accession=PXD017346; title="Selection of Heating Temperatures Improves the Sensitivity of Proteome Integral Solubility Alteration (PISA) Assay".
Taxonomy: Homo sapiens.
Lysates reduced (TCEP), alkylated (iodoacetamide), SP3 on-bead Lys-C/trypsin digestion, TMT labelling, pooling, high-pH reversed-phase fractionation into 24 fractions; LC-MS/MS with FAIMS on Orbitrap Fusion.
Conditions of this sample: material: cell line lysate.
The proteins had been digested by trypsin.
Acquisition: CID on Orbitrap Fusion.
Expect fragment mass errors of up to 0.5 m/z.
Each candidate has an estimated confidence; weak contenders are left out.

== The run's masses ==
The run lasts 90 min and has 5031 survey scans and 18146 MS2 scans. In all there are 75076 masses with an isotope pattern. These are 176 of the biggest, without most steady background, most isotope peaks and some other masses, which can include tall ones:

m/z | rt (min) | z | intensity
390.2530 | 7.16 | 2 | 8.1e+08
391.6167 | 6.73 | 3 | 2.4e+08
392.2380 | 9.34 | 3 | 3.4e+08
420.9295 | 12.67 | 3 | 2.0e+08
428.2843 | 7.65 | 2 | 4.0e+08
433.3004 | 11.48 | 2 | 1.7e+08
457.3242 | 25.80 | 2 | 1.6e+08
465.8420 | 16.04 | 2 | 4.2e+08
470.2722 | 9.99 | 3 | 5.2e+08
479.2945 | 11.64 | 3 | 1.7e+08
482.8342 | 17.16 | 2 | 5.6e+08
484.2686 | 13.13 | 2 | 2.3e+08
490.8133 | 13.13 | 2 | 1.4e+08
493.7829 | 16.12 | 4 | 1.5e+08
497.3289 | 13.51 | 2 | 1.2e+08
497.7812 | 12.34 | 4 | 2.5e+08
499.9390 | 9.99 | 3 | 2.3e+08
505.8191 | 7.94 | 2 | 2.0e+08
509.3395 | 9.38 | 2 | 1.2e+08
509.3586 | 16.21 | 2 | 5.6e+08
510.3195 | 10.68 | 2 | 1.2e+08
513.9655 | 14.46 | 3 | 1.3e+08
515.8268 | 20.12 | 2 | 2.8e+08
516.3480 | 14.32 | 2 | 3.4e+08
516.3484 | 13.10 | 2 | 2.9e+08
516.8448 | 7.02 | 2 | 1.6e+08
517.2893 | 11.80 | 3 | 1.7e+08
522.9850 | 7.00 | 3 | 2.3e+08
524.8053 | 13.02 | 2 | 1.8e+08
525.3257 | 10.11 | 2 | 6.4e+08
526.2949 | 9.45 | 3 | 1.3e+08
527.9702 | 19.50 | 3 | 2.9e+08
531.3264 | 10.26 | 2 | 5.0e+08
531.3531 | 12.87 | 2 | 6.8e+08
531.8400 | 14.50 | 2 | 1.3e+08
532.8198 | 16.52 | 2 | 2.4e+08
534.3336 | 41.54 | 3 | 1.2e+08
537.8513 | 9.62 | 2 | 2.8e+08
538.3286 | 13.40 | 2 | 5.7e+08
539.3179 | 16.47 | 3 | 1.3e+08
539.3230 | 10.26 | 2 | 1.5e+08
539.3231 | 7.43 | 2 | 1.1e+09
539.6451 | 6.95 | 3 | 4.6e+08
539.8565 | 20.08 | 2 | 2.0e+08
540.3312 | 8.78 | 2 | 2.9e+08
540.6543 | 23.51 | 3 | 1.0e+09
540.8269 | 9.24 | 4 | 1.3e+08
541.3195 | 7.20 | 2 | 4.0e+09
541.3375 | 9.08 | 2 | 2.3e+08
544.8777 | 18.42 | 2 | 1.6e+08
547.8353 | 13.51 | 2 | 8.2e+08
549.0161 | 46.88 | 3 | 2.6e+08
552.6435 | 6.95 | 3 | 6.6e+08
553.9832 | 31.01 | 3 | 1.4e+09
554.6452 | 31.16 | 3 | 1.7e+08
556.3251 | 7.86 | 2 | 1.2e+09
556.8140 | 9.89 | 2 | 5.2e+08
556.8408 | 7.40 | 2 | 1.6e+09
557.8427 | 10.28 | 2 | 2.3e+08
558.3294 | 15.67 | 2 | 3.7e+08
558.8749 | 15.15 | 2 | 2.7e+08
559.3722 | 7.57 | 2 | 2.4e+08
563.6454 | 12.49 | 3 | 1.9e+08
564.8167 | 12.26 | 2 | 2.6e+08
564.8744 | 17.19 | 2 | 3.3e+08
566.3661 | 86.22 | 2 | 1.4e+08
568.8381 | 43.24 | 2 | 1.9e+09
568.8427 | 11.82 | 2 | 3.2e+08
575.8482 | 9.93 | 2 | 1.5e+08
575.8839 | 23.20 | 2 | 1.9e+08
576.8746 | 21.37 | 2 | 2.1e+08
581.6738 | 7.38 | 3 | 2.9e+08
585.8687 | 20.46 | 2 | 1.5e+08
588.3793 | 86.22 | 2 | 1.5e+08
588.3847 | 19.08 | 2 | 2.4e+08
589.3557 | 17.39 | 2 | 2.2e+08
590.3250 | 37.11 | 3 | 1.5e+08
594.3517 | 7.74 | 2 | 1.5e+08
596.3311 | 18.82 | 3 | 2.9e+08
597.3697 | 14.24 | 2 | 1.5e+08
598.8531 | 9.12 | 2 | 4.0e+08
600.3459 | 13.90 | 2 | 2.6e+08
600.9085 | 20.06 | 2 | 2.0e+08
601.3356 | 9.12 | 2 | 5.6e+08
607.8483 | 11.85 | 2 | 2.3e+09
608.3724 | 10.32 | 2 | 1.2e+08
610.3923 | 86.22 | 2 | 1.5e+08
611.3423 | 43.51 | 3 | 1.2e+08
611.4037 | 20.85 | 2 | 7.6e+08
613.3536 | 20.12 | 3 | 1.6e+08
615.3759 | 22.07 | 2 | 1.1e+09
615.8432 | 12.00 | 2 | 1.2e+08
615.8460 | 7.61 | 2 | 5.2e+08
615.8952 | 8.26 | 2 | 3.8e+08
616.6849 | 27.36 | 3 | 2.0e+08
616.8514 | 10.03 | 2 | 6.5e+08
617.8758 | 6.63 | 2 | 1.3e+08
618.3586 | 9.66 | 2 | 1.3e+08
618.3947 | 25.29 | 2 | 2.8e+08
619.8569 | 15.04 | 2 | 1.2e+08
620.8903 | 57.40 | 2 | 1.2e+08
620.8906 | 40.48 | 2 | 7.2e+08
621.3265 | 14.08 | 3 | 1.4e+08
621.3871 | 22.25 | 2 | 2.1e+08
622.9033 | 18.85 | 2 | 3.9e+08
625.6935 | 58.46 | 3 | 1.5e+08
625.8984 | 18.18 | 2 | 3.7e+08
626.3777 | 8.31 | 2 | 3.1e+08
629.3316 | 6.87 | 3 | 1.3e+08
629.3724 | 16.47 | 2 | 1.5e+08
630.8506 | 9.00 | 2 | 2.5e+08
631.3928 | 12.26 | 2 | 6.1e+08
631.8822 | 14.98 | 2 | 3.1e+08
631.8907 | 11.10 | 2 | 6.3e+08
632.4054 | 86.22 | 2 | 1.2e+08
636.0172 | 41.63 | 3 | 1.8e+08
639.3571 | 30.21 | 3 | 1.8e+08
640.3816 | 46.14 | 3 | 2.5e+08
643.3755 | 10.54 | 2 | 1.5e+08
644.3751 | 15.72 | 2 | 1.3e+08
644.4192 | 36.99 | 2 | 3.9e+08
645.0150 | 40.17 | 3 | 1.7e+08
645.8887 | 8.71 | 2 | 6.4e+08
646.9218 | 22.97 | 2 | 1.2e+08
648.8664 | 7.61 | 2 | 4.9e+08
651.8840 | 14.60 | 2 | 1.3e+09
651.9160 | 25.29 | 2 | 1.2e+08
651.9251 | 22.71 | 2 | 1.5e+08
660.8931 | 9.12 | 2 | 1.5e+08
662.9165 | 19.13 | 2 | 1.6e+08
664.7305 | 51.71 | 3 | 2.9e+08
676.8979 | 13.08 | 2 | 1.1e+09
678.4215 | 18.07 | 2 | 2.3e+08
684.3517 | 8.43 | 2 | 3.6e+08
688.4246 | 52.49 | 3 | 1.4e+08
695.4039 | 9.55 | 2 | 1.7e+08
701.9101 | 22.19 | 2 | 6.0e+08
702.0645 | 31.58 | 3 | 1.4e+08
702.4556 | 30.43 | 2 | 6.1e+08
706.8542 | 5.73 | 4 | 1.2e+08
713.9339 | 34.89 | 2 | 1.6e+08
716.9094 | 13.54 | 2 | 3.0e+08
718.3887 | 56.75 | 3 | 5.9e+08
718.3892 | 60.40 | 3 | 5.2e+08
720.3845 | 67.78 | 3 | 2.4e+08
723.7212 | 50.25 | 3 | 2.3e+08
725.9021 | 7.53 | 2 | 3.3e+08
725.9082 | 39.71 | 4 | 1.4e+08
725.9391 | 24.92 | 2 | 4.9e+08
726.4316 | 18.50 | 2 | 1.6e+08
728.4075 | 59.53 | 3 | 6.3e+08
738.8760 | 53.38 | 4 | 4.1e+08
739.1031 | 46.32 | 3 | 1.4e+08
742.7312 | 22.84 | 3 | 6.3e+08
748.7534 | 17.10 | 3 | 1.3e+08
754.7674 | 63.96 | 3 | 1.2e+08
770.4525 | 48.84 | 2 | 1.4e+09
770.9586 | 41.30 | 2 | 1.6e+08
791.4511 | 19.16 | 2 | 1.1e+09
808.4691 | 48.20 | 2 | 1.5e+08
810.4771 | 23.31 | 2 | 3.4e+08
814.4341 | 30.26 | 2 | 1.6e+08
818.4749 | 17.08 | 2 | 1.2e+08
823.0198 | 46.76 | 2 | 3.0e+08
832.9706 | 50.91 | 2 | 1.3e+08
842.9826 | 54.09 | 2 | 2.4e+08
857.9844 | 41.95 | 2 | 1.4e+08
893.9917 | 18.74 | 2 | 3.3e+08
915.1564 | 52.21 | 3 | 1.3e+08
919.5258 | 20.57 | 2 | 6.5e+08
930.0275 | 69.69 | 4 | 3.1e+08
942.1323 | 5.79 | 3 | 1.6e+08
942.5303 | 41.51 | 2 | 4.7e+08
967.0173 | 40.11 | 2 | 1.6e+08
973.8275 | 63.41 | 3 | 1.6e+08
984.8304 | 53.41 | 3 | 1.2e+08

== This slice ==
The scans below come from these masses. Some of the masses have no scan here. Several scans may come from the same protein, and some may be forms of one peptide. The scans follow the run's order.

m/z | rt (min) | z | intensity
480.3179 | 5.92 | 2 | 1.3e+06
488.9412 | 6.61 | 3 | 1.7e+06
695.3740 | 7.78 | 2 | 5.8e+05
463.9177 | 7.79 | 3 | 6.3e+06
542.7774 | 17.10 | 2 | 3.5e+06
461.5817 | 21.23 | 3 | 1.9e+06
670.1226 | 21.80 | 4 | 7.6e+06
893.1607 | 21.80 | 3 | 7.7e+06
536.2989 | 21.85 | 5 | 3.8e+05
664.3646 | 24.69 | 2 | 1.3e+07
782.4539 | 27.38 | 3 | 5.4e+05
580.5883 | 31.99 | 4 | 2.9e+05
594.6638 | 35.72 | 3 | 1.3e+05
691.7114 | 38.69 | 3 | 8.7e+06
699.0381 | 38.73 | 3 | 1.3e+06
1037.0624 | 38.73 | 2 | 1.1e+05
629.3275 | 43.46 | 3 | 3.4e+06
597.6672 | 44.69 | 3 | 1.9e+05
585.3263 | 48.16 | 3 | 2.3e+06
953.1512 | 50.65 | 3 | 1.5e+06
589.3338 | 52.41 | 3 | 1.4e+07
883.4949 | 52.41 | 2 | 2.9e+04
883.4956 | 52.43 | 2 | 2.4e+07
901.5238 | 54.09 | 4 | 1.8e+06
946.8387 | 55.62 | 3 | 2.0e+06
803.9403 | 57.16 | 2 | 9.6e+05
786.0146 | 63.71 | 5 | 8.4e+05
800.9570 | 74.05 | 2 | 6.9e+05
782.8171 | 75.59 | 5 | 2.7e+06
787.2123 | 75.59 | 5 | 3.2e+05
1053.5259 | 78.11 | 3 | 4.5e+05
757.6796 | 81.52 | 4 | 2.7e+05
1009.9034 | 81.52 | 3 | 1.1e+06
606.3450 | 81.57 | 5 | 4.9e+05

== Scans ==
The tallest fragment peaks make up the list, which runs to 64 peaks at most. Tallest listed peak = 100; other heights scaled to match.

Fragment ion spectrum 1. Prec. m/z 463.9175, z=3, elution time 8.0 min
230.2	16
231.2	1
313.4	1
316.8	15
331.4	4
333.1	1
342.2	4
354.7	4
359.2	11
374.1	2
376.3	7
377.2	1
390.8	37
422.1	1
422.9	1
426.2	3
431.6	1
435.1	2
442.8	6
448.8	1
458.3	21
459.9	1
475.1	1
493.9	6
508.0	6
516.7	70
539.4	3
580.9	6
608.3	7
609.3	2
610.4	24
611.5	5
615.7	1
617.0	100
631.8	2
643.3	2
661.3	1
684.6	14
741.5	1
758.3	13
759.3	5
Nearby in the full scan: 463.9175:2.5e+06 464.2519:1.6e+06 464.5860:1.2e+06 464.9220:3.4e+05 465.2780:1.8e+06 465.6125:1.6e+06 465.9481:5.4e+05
Suggested sequence: (tmt)-ELGNDAYK(tmt) with a sodium ion in place of a proton (+21.982 Da) (unlocalised)
How sure: 0.90
Other candidates: n/a
Marked peaks:
y7++: 516.7
b5++: 390.8
y3: 610.4
precursor-H2O+++: 458.3
b1: 359.2
y1: 376.3
y3 isotope: 611.5
a1: 331.4
b6++: 426.2
y2: 539.4
y4++: 374.1
y1 isotope: 377.2

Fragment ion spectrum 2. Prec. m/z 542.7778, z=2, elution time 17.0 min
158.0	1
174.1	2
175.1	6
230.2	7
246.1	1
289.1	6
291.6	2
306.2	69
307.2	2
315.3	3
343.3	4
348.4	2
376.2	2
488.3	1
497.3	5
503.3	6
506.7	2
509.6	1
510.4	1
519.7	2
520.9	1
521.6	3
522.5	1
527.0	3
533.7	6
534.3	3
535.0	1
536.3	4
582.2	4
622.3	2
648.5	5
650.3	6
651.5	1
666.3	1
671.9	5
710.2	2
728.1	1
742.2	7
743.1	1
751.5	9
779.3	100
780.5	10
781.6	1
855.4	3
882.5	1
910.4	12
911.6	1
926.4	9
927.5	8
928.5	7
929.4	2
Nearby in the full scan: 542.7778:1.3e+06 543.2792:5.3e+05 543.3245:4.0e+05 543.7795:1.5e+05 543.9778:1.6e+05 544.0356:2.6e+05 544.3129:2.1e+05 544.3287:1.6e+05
Suggested sequence: unidentified

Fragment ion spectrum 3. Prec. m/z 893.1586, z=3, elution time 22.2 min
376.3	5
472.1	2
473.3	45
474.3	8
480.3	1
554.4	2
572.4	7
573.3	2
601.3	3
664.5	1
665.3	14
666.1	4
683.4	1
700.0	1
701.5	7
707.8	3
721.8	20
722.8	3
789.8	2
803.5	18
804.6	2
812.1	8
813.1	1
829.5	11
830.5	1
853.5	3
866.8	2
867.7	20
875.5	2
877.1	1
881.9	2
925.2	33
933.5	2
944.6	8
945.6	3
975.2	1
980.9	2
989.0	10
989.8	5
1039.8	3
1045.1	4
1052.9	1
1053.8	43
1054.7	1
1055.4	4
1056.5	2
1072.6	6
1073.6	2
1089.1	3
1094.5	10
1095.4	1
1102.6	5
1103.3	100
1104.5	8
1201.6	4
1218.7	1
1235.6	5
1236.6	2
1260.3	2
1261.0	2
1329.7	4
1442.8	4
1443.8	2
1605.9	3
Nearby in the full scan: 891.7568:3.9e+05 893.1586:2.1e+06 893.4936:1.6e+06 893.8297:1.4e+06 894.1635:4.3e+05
Suggested sequence: (tmt)-K(tmt)NEELEQLYQDQEVPK(tmt)
How sure: 0.99
Other candidates: n/a
Marked peaks:
b14++: 1103.3
y2: 473.3
b13++: 1053.8
b11++: 925.2
b10++: 867.7
b8++: 721.8
b9++ or y11++: 803.5
b7++: 665.3
y5: 829.5
b14-NH3++ or b14-H2O++: 1094.5
y14++ or b12++: 989.0
y6: 944.6
y2 isotope: 474.3
y3: 572.4
y8: 1235.6
y1: 376.3
b6: 1201.6
b8: 1442.8
b7: 1329.7
y6 isotope: 945.6
b6++: 601.3
y8 isotope: 1236.6
y3 isotope: 573.3
b8 isotope: 1443.8

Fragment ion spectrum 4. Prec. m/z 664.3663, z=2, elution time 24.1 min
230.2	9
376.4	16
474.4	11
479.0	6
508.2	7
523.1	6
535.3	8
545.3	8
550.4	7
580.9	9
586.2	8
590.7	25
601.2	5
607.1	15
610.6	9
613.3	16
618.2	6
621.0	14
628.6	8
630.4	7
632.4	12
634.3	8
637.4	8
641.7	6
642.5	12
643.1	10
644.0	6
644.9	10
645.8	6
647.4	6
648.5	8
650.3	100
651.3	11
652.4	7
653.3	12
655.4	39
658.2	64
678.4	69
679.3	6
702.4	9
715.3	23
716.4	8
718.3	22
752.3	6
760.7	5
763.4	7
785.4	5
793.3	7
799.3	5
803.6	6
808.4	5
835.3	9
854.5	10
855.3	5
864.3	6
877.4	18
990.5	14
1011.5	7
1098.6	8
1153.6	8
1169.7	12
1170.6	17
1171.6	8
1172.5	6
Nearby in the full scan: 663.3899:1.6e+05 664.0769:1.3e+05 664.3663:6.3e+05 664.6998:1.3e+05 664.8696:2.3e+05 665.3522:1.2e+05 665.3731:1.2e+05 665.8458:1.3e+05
Suggested sequence: (tmt)-SFADINLYR
How sure: 0.99
Other candidates: n/a
Marked peaks:
b4: 650.3
y5: 678.4
precursor-H2O++: 655.4
b6: 877.4
b7: 990.5
b4-H2O: 632.4
b4 isotope: 651.3
b3: 535.3
b8: 1153.6
y6: 793.3
b5: 763.4
y8: 1011.5
y5 isotope: 679.3

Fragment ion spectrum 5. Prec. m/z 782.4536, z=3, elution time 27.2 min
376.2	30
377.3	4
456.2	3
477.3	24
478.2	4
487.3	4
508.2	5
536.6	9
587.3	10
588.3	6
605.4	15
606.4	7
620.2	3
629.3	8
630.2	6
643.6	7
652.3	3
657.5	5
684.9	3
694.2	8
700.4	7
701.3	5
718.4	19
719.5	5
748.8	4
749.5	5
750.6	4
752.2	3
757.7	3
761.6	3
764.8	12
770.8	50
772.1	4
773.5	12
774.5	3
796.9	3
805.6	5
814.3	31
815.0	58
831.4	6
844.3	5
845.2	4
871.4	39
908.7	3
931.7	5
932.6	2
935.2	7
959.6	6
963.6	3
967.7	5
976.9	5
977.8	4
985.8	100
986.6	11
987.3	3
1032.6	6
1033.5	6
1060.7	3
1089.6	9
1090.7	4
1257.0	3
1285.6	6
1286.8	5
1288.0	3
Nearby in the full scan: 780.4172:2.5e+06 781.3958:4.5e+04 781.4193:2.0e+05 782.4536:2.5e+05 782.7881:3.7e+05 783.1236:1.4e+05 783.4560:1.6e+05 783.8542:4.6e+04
Suggested sequence: (tmt)-SAVTGQASTGPVTQIIQTK(tmt)
How sure: 0.99
Other candidates: n/a
Marked peaks:
b18++: 985.8
b16++: 871.4
b15++: 814.3
y1: 376.2
y2: 477.3
y4: 718.4
y3: 605.4
b6: 773.5
y3-H2O: 587.3
b10: 1089.6
y9++: 629.3
b13++: 694.2
y3 isotope: 606.4
y4-H2O: 700.4
b9: 1032.6
b12: 1285.6
y6: 959.6
b12 isotope: 1286.8
y4 isotope: 719.5
y10++: 657.5
b10 isotope: 1090.7
y2 isotope: 478.2
b3: 487.3
y1 isotope: 377.3
b6 isotope: 774.5
y7: 1060.7

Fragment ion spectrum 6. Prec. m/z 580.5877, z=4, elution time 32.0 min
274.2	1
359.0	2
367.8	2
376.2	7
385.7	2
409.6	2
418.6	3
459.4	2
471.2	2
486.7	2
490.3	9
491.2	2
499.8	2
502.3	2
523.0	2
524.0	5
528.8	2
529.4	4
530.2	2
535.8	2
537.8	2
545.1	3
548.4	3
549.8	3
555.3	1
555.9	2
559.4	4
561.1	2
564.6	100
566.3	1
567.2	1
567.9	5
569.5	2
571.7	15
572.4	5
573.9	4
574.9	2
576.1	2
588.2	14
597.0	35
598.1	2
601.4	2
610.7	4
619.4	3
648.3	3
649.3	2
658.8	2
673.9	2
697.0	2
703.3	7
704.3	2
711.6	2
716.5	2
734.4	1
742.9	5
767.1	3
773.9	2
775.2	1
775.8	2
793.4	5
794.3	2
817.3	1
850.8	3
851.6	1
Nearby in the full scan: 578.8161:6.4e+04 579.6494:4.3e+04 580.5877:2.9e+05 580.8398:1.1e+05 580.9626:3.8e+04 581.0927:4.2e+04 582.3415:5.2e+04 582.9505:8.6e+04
Suggested sequence: (tmt)-IQLWK(tmt)PPYTDENK(tmt)
How sure: 0.99
Other candidates: n/a
Marked peaks:
b5++: 564.6
y8++: 597.0
y8-H2O++ or y8-NH3++: 588.2
y2: 490.3
y1: 376.2
y3: 619.4
y7++: 548.4
b2: 471.2
y2 isotope: 491.2

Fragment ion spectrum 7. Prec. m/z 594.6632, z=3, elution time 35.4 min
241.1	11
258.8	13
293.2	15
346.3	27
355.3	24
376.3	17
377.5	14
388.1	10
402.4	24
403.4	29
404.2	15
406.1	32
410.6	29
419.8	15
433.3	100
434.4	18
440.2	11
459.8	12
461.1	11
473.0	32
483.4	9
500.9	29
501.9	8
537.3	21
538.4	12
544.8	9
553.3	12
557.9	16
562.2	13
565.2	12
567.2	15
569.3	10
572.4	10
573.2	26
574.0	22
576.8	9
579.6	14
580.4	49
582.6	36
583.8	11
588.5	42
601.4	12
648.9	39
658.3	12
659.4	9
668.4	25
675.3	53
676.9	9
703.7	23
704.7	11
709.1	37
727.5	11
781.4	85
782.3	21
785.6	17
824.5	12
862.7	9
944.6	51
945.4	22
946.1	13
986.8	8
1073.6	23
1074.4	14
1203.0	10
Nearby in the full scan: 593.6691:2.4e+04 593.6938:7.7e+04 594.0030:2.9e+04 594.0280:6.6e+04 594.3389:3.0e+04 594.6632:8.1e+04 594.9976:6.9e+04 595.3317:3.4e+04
Suggested sequence: (tmt)-PIIDLYEEM(ox)GK(tmt)
How sure: 0.99
Other candidates: n/a
Marked peaks:
y2: 433.3
b5: 781.4
b9++: 675.3
b6: 944.6
y3: 580.4
precursor-H2O+++: 588.5
b6++: 473.0
b4: 668.4
y4++: 355.3
b7: 1073.6
b6 isotope: 945.4
b7++: 537.3
b5 isotope: 782.3
y2 isotope: 434.4
y1: 376.3
y7++: 557.9
y5++: 419.8
b3: 553.3
b2: 440.2

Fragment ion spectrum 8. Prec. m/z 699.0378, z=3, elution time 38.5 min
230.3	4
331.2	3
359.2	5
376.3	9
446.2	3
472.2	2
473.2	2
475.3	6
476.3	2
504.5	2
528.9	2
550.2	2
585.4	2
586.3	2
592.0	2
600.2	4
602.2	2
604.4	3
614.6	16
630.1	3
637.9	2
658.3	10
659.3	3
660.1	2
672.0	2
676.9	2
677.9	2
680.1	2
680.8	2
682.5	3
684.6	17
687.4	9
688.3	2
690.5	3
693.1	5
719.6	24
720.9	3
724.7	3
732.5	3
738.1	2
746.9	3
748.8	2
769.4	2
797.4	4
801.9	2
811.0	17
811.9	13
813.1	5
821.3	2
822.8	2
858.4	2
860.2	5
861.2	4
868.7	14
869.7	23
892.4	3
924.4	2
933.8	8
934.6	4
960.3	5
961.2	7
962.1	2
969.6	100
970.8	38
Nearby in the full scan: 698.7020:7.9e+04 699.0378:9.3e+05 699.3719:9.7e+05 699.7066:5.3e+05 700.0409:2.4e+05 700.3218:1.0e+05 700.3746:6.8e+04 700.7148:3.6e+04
Suggested sequence: (tmt)-ELGEYALAEYTEVK(tmt) with a sodium ion in place of a proton (+21.982 Da); the site is not settled
How sure: 0.90
Other candidates: n/a
Marked peaks:
y10++: 719.6
b12++: 811.0
b9++: 614.6
y5 or y13++: 868.7
b4: 658.3
y1: 376.3
y2: 475.3
b4 isotope: 659.3
a1: 331.2
y3: 604.4
y2 isotope: 476.3

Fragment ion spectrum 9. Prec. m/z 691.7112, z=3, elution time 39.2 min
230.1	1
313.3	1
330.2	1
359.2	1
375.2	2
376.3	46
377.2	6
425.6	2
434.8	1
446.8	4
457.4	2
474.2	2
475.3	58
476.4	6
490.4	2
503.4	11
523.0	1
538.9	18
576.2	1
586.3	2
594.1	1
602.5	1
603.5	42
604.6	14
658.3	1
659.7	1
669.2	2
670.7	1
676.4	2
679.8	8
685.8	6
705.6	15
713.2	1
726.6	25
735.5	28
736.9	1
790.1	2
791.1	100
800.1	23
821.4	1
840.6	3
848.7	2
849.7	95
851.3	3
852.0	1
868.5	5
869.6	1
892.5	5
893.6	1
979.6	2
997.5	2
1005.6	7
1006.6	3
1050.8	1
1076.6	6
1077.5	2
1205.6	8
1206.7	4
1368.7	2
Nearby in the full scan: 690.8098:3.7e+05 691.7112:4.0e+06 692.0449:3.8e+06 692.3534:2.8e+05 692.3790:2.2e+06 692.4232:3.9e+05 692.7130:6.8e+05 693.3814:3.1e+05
Compared with scan 8, this peptide measures about 21.98 Da lighter. The peaks in common include scan 8's y1 and y2. Moved by the same mass, divided by the ion's charge: scan 8's b9++ to 603.5, b12++ to 800.1.
Suggested sequence: (tmt)-ELGEYALAEYTEVK(tmt)
How sure: 0.99
Other candidates: n/a
Marked peaks:
b12-H2O++: 791.1
b13++: 849.7
y2: 475.3
y1: 376.3
b9++: 603.5
b11++: 735.5
b11-H2O++: 726.6
b12++: 800.1
b8++: 538.9
y4: 705.6
b7++: 503.4
b9: 1205.6
b7: 1005.6
precursor-H2O+++: 685.8
b8: 1076.6
y2 isotope: 476.4
y1 isotope: 377.2
y5: 868.5
b6: 892.5
b6++: 446.8
b9 isotope: 1206.7
b13-H2O++: 840.6
b7 isotope: 1006.6
y6: 997.5
b10: 1368.7
b8 isotope: 1077.5
b6 isotope: 893.6
y5 isotope: 869.6

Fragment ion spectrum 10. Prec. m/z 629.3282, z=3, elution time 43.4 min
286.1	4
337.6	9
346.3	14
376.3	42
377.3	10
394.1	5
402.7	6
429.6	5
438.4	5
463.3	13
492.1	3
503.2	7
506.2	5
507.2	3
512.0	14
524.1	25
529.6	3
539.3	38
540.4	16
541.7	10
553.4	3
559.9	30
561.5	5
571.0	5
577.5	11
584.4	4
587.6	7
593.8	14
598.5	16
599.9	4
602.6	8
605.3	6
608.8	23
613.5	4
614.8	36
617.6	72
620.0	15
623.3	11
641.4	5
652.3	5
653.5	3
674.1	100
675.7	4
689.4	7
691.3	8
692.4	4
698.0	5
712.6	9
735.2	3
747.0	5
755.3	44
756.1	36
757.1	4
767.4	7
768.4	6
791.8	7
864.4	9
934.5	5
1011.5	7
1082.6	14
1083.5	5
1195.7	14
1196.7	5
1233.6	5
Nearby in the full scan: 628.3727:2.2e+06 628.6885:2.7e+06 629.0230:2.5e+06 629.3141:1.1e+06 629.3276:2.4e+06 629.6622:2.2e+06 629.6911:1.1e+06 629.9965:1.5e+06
Suggested sequence: TGEGFLC(cam)VFAINNSK(tmt)
How sure: 0.99
Other candidates: n/a
Marked peaks:
y1: 376.3
b11++: 598.5
y7++: 512.0
b11: 1195.7
b10: 1082.6
y4++: 346.3
y2: 463.3
precursor-H2O+++: 623.3
y3: 577.5
y1 isotope: 377.3
b10++: 541.7
b8 or y13++: 864.4
b13++: 712.6
y4: 691.3
b9: 1011.5
b6: 605.3
y6++: 438.4
b11 isotope: 1196.7
b10 isotope: 1083.5
y8++: 561.5
y10++: 698.0
y9++: 641.4
b9++: 506.2
y4 isotope: 692.4
b5: 492.1

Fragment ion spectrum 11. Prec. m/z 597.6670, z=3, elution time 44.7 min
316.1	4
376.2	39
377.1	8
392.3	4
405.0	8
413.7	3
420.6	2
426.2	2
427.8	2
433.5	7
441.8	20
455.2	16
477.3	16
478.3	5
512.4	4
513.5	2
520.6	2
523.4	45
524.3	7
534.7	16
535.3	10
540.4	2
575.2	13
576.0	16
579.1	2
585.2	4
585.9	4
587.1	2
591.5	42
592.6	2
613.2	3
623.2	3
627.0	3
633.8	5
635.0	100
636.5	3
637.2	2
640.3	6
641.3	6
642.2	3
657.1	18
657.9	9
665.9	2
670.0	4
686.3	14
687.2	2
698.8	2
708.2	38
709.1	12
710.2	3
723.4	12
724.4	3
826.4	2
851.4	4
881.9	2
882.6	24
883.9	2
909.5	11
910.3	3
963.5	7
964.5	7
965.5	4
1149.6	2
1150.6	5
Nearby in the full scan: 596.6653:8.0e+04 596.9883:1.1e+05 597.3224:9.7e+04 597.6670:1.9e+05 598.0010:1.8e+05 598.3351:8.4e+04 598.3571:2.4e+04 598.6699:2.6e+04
Suggested sequence: not identified

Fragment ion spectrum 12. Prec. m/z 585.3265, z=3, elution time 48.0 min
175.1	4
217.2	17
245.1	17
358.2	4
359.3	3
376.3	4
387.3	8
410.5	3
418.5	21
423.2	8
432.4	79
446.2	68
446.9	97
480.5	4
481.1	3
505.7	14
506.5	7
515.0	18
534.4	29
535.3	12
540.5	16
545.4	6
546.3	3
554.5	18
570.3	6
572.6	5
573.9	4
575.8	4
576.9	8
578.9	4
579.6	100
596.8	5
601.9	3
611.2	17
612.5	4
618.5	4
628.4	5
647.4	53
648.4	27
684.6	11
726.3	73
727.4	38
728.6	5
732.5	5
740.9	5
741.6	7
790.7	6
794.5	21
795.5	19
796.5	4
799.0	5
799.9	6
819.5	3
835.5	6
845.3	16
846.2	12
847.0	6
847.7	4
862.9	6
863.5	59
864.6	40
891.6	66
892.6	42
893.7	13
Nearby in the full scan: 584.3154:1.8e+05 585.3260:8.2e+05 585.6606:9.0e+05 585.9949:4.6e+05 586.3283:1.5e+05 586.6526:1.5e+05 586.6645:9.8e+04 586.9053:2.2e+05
Suggested sequence: (tmt)-FYADHPFIFLVR
How sure: 0.99
Other candidates: n/a
Marked peaks:
precursor-H2O+++: 579.6
b5++: 432.4
b4: 726.3
y7++: 446.2
y7: 891.6
b5: 863.5
y5: 647.4
y7 isotope: 892.6
b5 isotope: 864.6
b4 isotope: 727.4
y4: 534.4
y5 isotope: 648.4
y6: 794.5
y8++: 515.0
b7++: 554.5
b3 or b8++: 611.2
b2: 540.5
y4 isotope: 535.3
b9++: 684.6
y3: 387.3
b11++: 790.7
y1: 175.1

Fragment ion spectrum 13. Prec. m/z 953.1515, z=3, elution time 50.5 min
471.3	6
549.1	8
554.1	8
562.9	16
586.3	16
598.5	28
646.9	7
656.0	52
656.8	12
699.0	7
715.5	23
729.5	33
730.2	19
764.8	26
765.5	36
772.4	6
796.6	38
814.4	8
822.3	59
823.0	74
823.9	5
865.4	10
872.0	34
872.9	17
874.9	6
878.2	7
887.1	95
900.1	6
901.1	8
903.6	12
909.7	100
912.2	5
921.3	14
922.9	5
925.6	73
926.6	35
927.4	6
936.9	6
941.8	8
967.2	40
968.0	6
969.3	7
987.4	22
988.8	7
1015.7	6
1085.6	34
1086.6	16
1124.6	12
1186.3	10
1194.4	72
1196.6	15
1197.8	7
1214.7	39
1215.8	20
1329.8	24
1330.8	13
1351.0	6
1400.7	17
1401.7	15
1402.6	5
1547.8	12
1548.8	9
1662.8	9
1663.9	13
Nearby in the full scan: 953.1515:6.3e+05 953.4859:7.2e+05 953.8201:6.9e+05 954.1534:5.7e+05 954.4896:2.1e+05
Suggested sequence: (tmt)-AWVWNTHADFADEC(cam)PK(tmt)PELL
How sure: 0.99
Other candidates: n/a
Marked peaks:
b19+++: 909.7
b13++: 887.1
y6: 925.6
b16++: 1194.4
b12++: 822.3
b9++: 656.0
b14++: 967.2
y8: 1214.7
b16+++: 796.6
y6 isotope: 926.6
y7: 1085.6
b18+++: 872.0
b10++: 729.5
b8++: 598.5
b11++: 764.8
y9: 1329.8
b6: 987.4
y8 isotope: 1215.8
y10: 1400.7
y7 isotope: 1086.6
b3: 586.3
b7++: 562.9
y10 isotope: 1401.7
y8-H2O: 1196.6
y9 isotope: 1330.8
y11: 1547.8
b7: 1124.6
y18++: 1186.3
y11 isotope: 1548.8
y12: 1662.8
y4: 471.3
b4: 772.4
b15++: 1015.7

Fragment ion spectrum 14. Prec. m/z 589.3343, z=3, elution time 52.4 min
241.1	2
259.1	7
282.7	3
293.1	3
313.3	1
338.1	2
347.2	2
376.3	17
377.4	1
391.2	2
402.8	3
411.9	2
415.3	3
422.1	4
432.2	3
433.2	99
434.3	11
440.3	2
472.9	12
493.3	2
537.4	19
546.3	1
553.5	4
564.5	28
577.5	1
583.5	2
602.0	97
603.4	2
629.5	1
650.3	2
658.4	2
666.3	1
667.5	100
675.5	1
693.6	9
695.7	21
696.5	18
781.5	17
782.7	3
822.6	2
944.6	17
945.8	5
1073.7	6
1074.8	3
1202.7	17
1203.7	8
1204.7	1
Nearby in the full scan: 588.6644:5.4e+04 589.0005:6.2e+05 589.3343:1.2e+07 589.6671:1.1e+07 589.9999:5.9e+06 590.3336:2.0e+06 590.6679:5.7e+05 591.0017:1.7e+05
Compared with scan 7, this peptide measures about 15.99 Da lighter. Recurring here: that scan's b3, b5, b6, b6++, b7, b7++, y1 and y2. Shifted by that mass, divided by the ion's charge: that scan's b9++ to 667.5, y3 to 564.5, y5++ to 411.9.
Suggested sequence: (tmt)-PIIDLYEEMGK(tmt)
How sure: 0.99
Other candidates: n/a
Marked peaks:
b9++: 667.5
y2: 433.2
b8++: 602.0
y3: 564.5
b10++: 695.7
b7++: 537.4
b6: 944.6
y1: 376.3
b5: 781.5
b8: 1202.7
b6++: 472.9
y2 isotope: 434.3
y4: 693.6
b8 isotope: 1203.7
b7: 1073.7
b6 isotope: 945.8
b3: 553.5
y3++: 282.7
y2-H2O: 415.3
b7 isotope: 1074.8
y5-H2O++: 402.8
precursor-H2O+++: 583.5
y5++: 411.9
y5: 822.6
y1 isotope: 377.4

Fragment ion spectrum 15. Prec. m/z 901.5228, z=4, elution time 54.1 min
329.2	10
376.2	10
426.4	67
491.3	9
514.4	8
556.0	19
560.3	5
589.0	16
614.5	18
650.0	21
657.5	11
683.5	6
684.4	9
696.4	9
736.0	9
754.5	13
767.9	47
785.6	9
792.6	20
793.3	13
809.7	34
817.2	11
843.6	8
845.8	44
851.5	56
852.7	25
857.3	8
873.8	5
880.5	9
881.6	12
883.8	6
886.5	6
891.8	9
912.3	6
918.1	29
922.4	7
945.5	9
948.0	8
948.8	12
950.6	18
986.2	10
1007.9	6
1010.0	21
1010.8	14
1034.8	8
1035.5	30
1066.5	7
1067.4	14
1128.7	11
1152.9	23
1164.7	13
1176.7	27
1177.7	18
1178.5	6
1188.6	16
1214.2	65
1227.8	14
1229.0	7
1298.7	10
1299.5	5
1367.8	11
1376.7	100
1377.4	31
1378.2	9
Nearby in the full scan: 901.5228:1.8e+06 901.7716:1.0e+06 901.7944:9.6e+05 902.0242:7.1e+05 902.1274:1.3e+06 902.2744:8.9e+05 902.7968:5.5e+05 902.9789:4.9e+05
Suggested sequence: (tmt)-LQAAATLTEVAN(deam)GIESLGVK(tmt)PDLPPPPSK(tmt) picked at isotope +1
How sure: 0.90
Other candidates: n/a
Marked peaks:
b23++: 1376.7
y6++: 426.4
b20++: 1214.2
y6: 851.5
y10++: 767.9
y12++: 845.8
b19++: 1035.5
y9: 1176.7
y18++: 1152.9
y15++: 1010.0
b14++ or y19+++: 792.6
y9 isotope: 1177.7
y9++: 589.0
y19++: 1188.6
b10: 1227.8
y5: 754.5
b7-NH3: 881.6
y4: 657.5
b9: 1128.7
y11++: 817.2
b11: 1298.7
y4++: 329.2
y1: 376.2
b16-H2O++: 891.8
y14++: 945.5
b5: 684.4
b6: 785.6
b17-H2O++: 948.0
b15++: 857.3
a3: 514.4
y16++: 1066.5
b10 isotope: 1229.0
y3: 560.3

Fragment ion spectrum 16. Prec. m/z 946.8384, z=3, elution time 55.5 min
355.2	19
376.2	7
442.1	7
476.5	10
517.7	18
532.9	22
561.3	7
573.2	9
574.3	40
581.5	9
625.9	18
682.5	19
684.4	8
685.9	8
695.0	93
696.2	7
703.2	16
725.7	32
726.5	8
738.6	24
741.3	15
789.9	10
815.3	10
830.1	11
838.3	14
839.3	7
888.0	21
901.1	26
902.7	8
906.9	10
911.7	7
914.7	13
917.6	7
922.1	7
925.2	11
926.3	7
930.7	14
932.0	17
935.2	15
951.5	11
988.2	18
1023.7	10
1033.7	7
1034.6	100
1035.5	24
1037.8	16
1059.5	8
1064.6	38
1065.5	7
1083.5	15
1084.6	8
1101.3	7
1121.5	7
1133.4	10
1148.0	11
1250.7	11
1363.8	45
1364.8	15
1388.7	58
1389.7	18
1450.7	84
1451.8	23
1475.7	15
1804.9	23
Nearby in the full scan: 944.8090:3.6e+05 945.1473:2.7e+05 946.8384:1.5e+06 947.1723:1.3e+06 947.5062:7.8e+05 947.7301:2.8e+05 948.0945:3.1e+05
Suggested sequence: (tmt)-YMNSLLIGELSPEQPSFEPTK(tmt)
How sure: 0.99
Other candidates: n/a
Marked peaks:
y7: 1034.6
y10++: 695.0
b11: 1450.7
y10: 1388.7
b10: 1363.8
y3: 574.3
b7: 1064.6
b11++: 725.7
y7 isotope: 1035.5
y11++: 738.6
b14: 1804.9
b11 isotope: 1451.8
b7++: 532.9
y14++: 888.0
b10++: 682.5
b9++: 625.9
y10 isotope: 1389.7
y11: 1475.7
b10 isotope: 1364.8
b5: 838.3
b9: 1250.7
b6 or b15++: 951.5
b13-H2O++: 830.1
b6++: 476.5
b18++: 1133.4
b17-H2O++: 1059.5
y10-H2O++: 685.9
b5 isotope: 839.3
b8: 1121.5
b7 isotope: 1065.5
y18++: 1101.3
b8++: 561.3
y1: 376.2

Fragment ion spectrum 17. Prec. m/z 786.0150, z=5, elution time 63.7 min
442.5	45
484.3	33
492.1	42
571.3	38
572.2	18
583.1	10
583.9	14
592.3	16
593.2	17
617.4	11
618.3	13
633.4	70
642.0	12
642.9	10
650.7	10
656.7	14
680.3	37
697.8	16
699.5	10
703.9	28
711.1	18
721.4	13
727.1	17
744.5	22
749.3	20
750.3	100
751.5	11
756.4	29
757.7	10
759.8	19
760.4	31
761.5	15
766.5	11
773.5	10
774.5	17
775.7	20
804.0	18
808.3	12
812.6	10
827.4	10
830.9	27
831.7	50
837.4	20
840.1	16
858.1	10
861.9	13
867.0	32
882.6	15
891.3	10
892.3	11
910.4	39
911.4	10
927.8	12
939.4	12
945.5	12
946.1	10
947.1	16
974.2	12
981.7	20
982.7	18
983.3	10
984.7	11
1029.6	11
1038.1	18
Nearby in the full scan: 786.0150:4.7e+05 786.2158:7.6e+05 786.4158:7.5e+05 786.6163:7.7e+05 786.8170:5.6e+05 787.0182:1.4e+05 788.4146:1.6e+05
Suggested sequence: (tmt)-AQAALQAVNSVQSGNLALAASAAAVDAGM(ox)AMAGQSPVLR
How sure: 0.60
Other candidates: (tmt)-AQAALQAVNSVQSGNLALAASAAAVDAGMAM(ox)AGQSPVLR 0.25
Marked peaks for the leading candidate:
y19++: 910.4
y5 or b4: 571.3
y4: 484.3
y7: 756.4
y20++: 945.5
y10: 1029.6
y8: 827.4
y6: 699.5

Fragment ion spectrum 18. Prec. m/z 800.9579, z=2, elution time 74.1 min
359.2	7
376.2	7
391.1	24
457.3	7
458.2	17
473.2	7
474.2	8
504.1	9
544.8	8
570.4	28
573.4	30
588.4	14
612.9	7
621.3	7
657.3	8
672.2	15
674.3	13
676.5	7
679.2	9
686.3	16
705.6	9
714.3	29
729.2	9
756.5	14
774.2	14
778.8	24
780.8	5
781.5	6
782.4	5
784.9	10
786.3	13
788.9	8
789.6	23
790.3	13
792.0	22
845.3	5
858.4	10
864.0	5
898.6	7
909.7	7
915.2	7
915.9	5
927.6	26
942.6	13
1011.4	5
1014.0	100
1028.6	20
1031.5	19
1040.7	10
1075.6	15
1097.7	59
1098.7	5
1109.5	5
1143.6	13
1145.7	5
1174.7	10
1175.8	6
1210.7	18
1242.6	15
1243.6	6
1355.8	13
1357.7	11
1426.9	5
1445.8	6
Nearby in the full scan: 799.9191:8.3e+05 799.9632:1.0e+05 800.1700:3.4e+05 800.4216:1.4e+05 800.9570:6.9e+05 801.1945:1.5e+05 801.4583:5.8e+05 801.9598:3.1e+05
Suggested sequence: unidentified

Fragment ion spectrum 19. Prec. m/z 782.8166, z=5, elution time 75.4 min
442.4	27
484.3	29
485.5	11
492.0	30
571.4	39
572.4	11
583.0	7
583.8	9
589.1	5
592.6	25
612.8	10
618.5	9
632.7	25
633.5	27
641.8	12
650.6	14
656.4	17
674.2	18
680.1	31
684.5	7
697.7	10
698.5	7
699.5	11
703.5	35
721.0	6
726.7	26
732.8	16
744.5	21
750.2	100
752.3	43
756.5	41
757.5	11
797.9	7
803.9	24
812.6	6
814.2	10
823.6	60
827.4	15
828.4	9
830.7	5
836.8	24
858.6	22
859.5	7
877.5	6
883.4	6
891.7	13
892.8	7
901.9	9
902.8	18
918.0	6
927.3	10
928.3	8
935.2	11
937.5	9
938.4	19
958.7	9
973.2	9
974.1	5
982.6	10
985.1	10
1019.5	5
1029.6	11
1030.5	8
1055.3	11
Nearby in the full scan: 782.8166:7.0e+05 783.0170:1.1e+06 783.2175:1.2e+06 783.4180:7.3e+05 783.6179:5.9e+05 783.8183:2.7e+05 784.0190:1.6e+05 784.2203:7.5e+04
Suggested sequence: (tmt)-AQAALQAVNSVQSGNLALAASAAAVDAGMAMAGQSPVLR
How sure: 0.90
Other candidates: n/a
Marked peaks:
y15++: 752.3
y7: 756.5
y5 or b4: 571.4
b8++: 492.0
y4: 484.3
y18++: 858.6
a5: 656.4
y8: 827.4
y7 isotope: 757.5
y10: 1029.6
y4 isotope: 485.5
y6: 699.5
b8: 982.6
y19++: 901.9
y21++: 973.2
y20++: 937.5
y8 isotope: 828.4
y10 isotope: 1030.5
b5: 684.5
b7: 883.4
b6: 812.6

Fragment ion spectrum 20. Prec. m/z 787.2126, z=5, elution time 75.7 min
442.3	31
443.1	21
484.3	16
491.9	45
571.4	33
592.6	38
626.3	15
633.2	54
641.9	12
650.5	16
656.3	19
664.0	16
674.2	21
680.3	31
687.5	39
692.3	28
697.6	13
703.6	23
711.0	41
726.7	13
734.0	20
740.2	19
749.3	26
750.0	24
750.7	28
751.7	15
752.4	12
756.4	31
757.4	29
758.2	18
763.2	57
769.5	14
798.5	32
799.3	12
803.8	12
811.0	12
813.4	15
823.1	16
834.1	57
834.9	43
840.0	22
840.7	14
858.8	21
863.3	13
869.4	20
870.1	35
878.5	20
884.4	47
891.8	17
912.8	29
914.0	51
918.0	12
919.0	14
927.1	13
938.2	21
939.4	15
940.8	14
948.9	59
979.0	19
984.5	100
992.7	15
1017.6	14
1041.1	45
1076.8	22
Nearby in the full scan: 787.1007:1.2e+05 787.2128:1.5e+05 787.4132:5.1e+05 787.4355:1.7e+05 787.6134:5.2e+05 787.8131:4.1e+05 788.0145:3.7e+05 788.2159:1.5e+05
Suggested sequence: (tmt)-AQAALQAVNSVQSGNLALAASAAAVDAGMAMAGQSPVLR, carrying a sodium ion in place of a proton (+21.982 Da) at an undetermined site
How sure: 0.40
Other candidates: something else 0.60
Marked peaks:
y21++: 984.5
y20++: 948.9
y15++: 763.2
y17++: 834.1
y5 or b4: 571.4
y16++: 798.5
y7: 756.4
y4: 484.3

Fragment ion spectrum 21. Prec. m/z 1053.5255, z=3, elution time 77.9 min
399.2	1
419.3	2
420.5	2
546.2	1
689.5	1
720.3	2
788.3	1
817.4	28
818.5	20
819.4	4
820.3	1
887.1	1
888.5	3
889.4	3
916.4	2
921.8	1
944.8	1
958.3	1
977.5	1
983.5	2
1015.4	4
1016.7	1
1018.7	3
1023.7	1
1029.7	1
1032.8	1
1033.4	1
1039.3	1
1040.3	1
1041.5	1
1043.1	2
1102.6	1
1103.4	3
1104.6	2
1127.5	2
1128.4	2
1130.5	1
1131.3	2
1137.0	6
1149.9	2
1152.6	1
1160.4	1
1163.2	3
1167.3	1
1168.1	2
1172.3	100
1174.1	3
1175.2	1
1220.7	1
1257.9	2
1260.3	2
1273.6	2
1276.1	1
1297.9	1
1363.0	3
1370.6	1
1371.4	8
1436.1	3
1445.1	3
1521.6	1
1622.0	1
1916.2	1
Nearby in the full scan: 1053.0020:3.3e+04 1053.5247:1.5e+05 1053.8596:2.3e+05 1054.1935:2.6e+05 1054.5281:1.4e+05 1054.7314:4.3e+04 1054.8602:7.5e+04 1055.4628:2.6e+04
Suggested sequence: (tmt)-MQSLVQWGLDSYDYLQNAPPGFFPR
How sure: 0.90
Other candidates: n/a
Marked peaks:
y7: 817.4
b15++: 1015.4
y8: 888.5
y3: 419.3
b6: 916.4

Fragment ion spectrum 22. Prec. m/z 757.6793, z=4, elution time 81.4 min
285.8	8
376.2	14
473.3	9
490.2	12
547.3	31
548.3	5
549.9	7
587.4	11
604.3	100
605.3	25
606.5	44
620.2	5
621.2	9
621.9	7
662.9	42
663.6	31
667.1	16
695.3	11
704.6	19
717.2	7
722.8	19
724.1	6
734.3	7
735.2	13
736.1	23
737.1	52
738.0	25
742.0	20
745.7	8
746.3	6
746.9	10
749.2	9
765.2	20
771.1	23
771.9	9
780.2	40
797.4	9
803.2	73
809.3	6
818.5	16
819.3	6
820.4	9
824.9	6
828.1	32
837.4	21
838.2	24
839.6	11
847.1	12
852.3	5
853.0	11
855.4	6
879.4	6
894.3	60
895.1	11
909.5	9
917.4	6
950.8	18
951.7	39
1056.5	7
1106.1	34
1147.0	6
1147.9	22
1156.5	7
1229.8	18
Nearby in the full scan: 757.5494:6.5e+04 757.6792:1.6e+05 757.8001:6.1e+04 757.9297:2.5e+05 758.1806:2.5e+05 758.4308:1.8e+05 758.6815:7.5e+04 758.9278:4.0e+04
Suggested sequence: (tmt)-ESHPATVFILFSDLNPLVTLGGNK(tmt)
How sure: 0.99
Other candidates: n/a
Marked peaks:
y4: 604.3
b14++: 894.3
b9++: 606.5
b10++: 662.9
b12++: 780.2
b18++: 1106.1
y3: 547.3
y4 isotope: 605.3
b12-H2O++: 771.1
b13++: 837.4
b15++: 950.8
y6: 818.5
y1: 376.2
y2: 490.2
y14++: 853.0
y4-NH3: 587.4
y2-NH3: 473.3
y15++: 909.5
y5: 717.2
b8++: 549.9
b19++: 1156.5
y7: 917.4
b19-H2O++: 1147.0
b6: 852.3
y3 isotope: 548.3

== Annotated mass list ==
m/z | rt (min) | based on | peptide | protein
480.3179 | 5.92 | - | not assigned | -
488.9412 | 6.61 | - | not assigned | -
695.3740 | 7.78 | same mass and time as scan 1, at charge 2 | (tmt)-ELGNDAYK(tmt) + a sodium ion in place of a proton (+21.982 Da) (site open) | STIP1
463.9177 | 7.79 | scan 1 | (tmt)-ELGNDAYK(tmt) plus a sodium ion in place of a proton (+21.982 Da), site not determined | STIP1
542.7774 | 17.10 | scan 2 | not assigned | -
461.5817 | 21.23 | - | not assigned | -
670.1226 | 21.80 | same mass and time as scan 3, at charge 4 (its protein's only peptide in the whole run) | (tmt)-K(tmt)NEELEQLYQDQEVPK(tmt) | PNPO (rests on one peptide)
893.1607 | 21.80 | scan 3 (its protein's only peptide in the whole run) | (tmt)-K(tmt)NEELEQLYQDQEVPK(tmt) | PNPO (rests on one peptide)
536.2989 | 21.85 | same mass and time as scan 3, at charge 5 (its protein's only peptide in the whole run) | (tmt)-K(tmt)NEELEQLYQDQEVPK(tmt) | PNPO (rests on one peptide)
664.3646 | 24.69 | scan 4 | (tmt)-SFADINLYR | NRAS
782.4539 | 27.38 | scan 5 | (tmt)-SAVTGQASTGPVTQIIQTK(tmt) | HCFC1
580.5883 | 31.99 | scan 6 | (tmt)-IQLWK(tmt)PPYTDENK(tmt) | NUB1
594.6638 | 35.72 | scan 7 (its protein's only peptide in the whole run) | (tmt)-PIIDLYEEM(ox)GK(tmt) | CMPK1 (rests on one peptide)
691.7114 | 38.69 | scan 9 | (tmt)-ELGEYALAEYTEVK(tmt) | ALDH1A3
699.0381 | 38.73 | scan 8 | (tmt)-ELGEYALAEYTEVK(tmt) and a sodium ion in place of a proton (+21.982 Da), position not fixed by the fragments | ALDH1A3
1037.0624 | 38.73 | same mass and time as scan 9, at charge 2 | (tmt)-ELGEYALAEYTEVK(tmt) | ALDH1A3
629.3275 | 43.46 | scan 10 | TGEGFLC(cam)VFAINNSK(tmt) | NRAS
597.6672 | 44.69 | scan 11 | not assigned | -
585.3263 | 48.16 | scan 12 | (tmt)-FYADHPFIFLVR | SERPINH1
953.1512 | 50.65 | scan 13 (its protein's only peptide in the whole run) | (tmt)-AWVWNTHADFADEC(cam)PK(tmt)PELL | RANBP1 (rests on one peptide)
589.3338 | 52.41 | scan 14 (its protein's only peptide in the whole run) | (tmt)-PIIDLYEEMGK(tmt) | CMPK1 (rests on one peptide)
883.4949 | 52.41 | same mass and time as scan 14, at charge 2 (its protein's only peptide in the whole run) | (tmt)-PIIDLYEEMGK(tmt) | CMPK1 (rests on one peptide)
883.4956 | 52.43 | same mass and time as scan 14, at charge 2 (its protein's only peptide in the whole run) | (tmt)-PIIDLYEEMGK(tmt) | CMPK1 (rests on one peptide)
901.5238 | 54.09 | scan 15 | (tmt)-LQAAATLTEVAN(deam)GIESLGVK(tmt)PDLPPPPSK(tmt) picked at isotope +1 | HCFC1
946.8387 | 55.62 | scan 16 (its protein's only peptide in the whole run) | (tmt)-YMNSLLIGELSPEQPSFEPTK(tmt) | FADS1 (rests on one peptide)
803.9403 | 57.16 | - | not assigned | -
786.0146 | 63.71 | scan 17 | (tmt)-AQAALQAVNSVQSGNLALAASAAAVDAGM(ox)AMAGQSPVLR (site uncertain) | PTBP1
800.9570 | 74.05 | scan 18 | not assigned | -
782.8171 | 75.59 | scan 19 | (tmt)-AQAALQAVNSVQSGNLALAASAAAVDAGMAMAGQSPVLR | PTBP1
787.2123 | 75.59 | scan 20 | (tmt)-AQAALQAVNSVQSGNLALAASAAAVDAGMAMAGQSPVLR and a sodium ion in place of a proton (+21.982 Da), position not fixed by the fragments (only a guess) | PTBP1, if the peptide is right
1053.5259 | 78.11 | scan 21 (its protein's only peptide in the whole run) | (tmt)-MQSLVQWGLDSYDYLQNAPPGFFPR | APOO (rests on one peptide)
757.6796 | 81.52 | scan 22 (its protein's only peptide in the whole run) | (tmt)-ESHPATVFILFSDLNPLVTLGGNK(tmt) | NUDT12 (rests on one peptide)
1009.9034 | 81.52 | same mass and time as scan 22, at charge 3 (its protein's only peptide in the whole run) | (tmt)-ESHPATVFILFSDLNPLVTLGGNK(tmt) | NUDT12 (rests on one peptide)
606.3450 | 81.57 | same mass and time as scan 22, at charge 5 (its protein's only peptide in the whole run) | (tmt)-ESHPATVFILFSDLNPLVTLGGNK(tmt) | NUDT12 (rests on one peptide)

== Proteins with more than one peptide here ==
- Scans 4 and 10: 2 peptides of GTPase NRas (NRAS, P01111). These scans cover residues 74-97 of its 189 residues.
- Scans 5 and 15: 2 peptides of Host cell factor 1 (HCFC1, P51610). These scans cover residues 695-713 and 1775-1803 of its 2035 residues.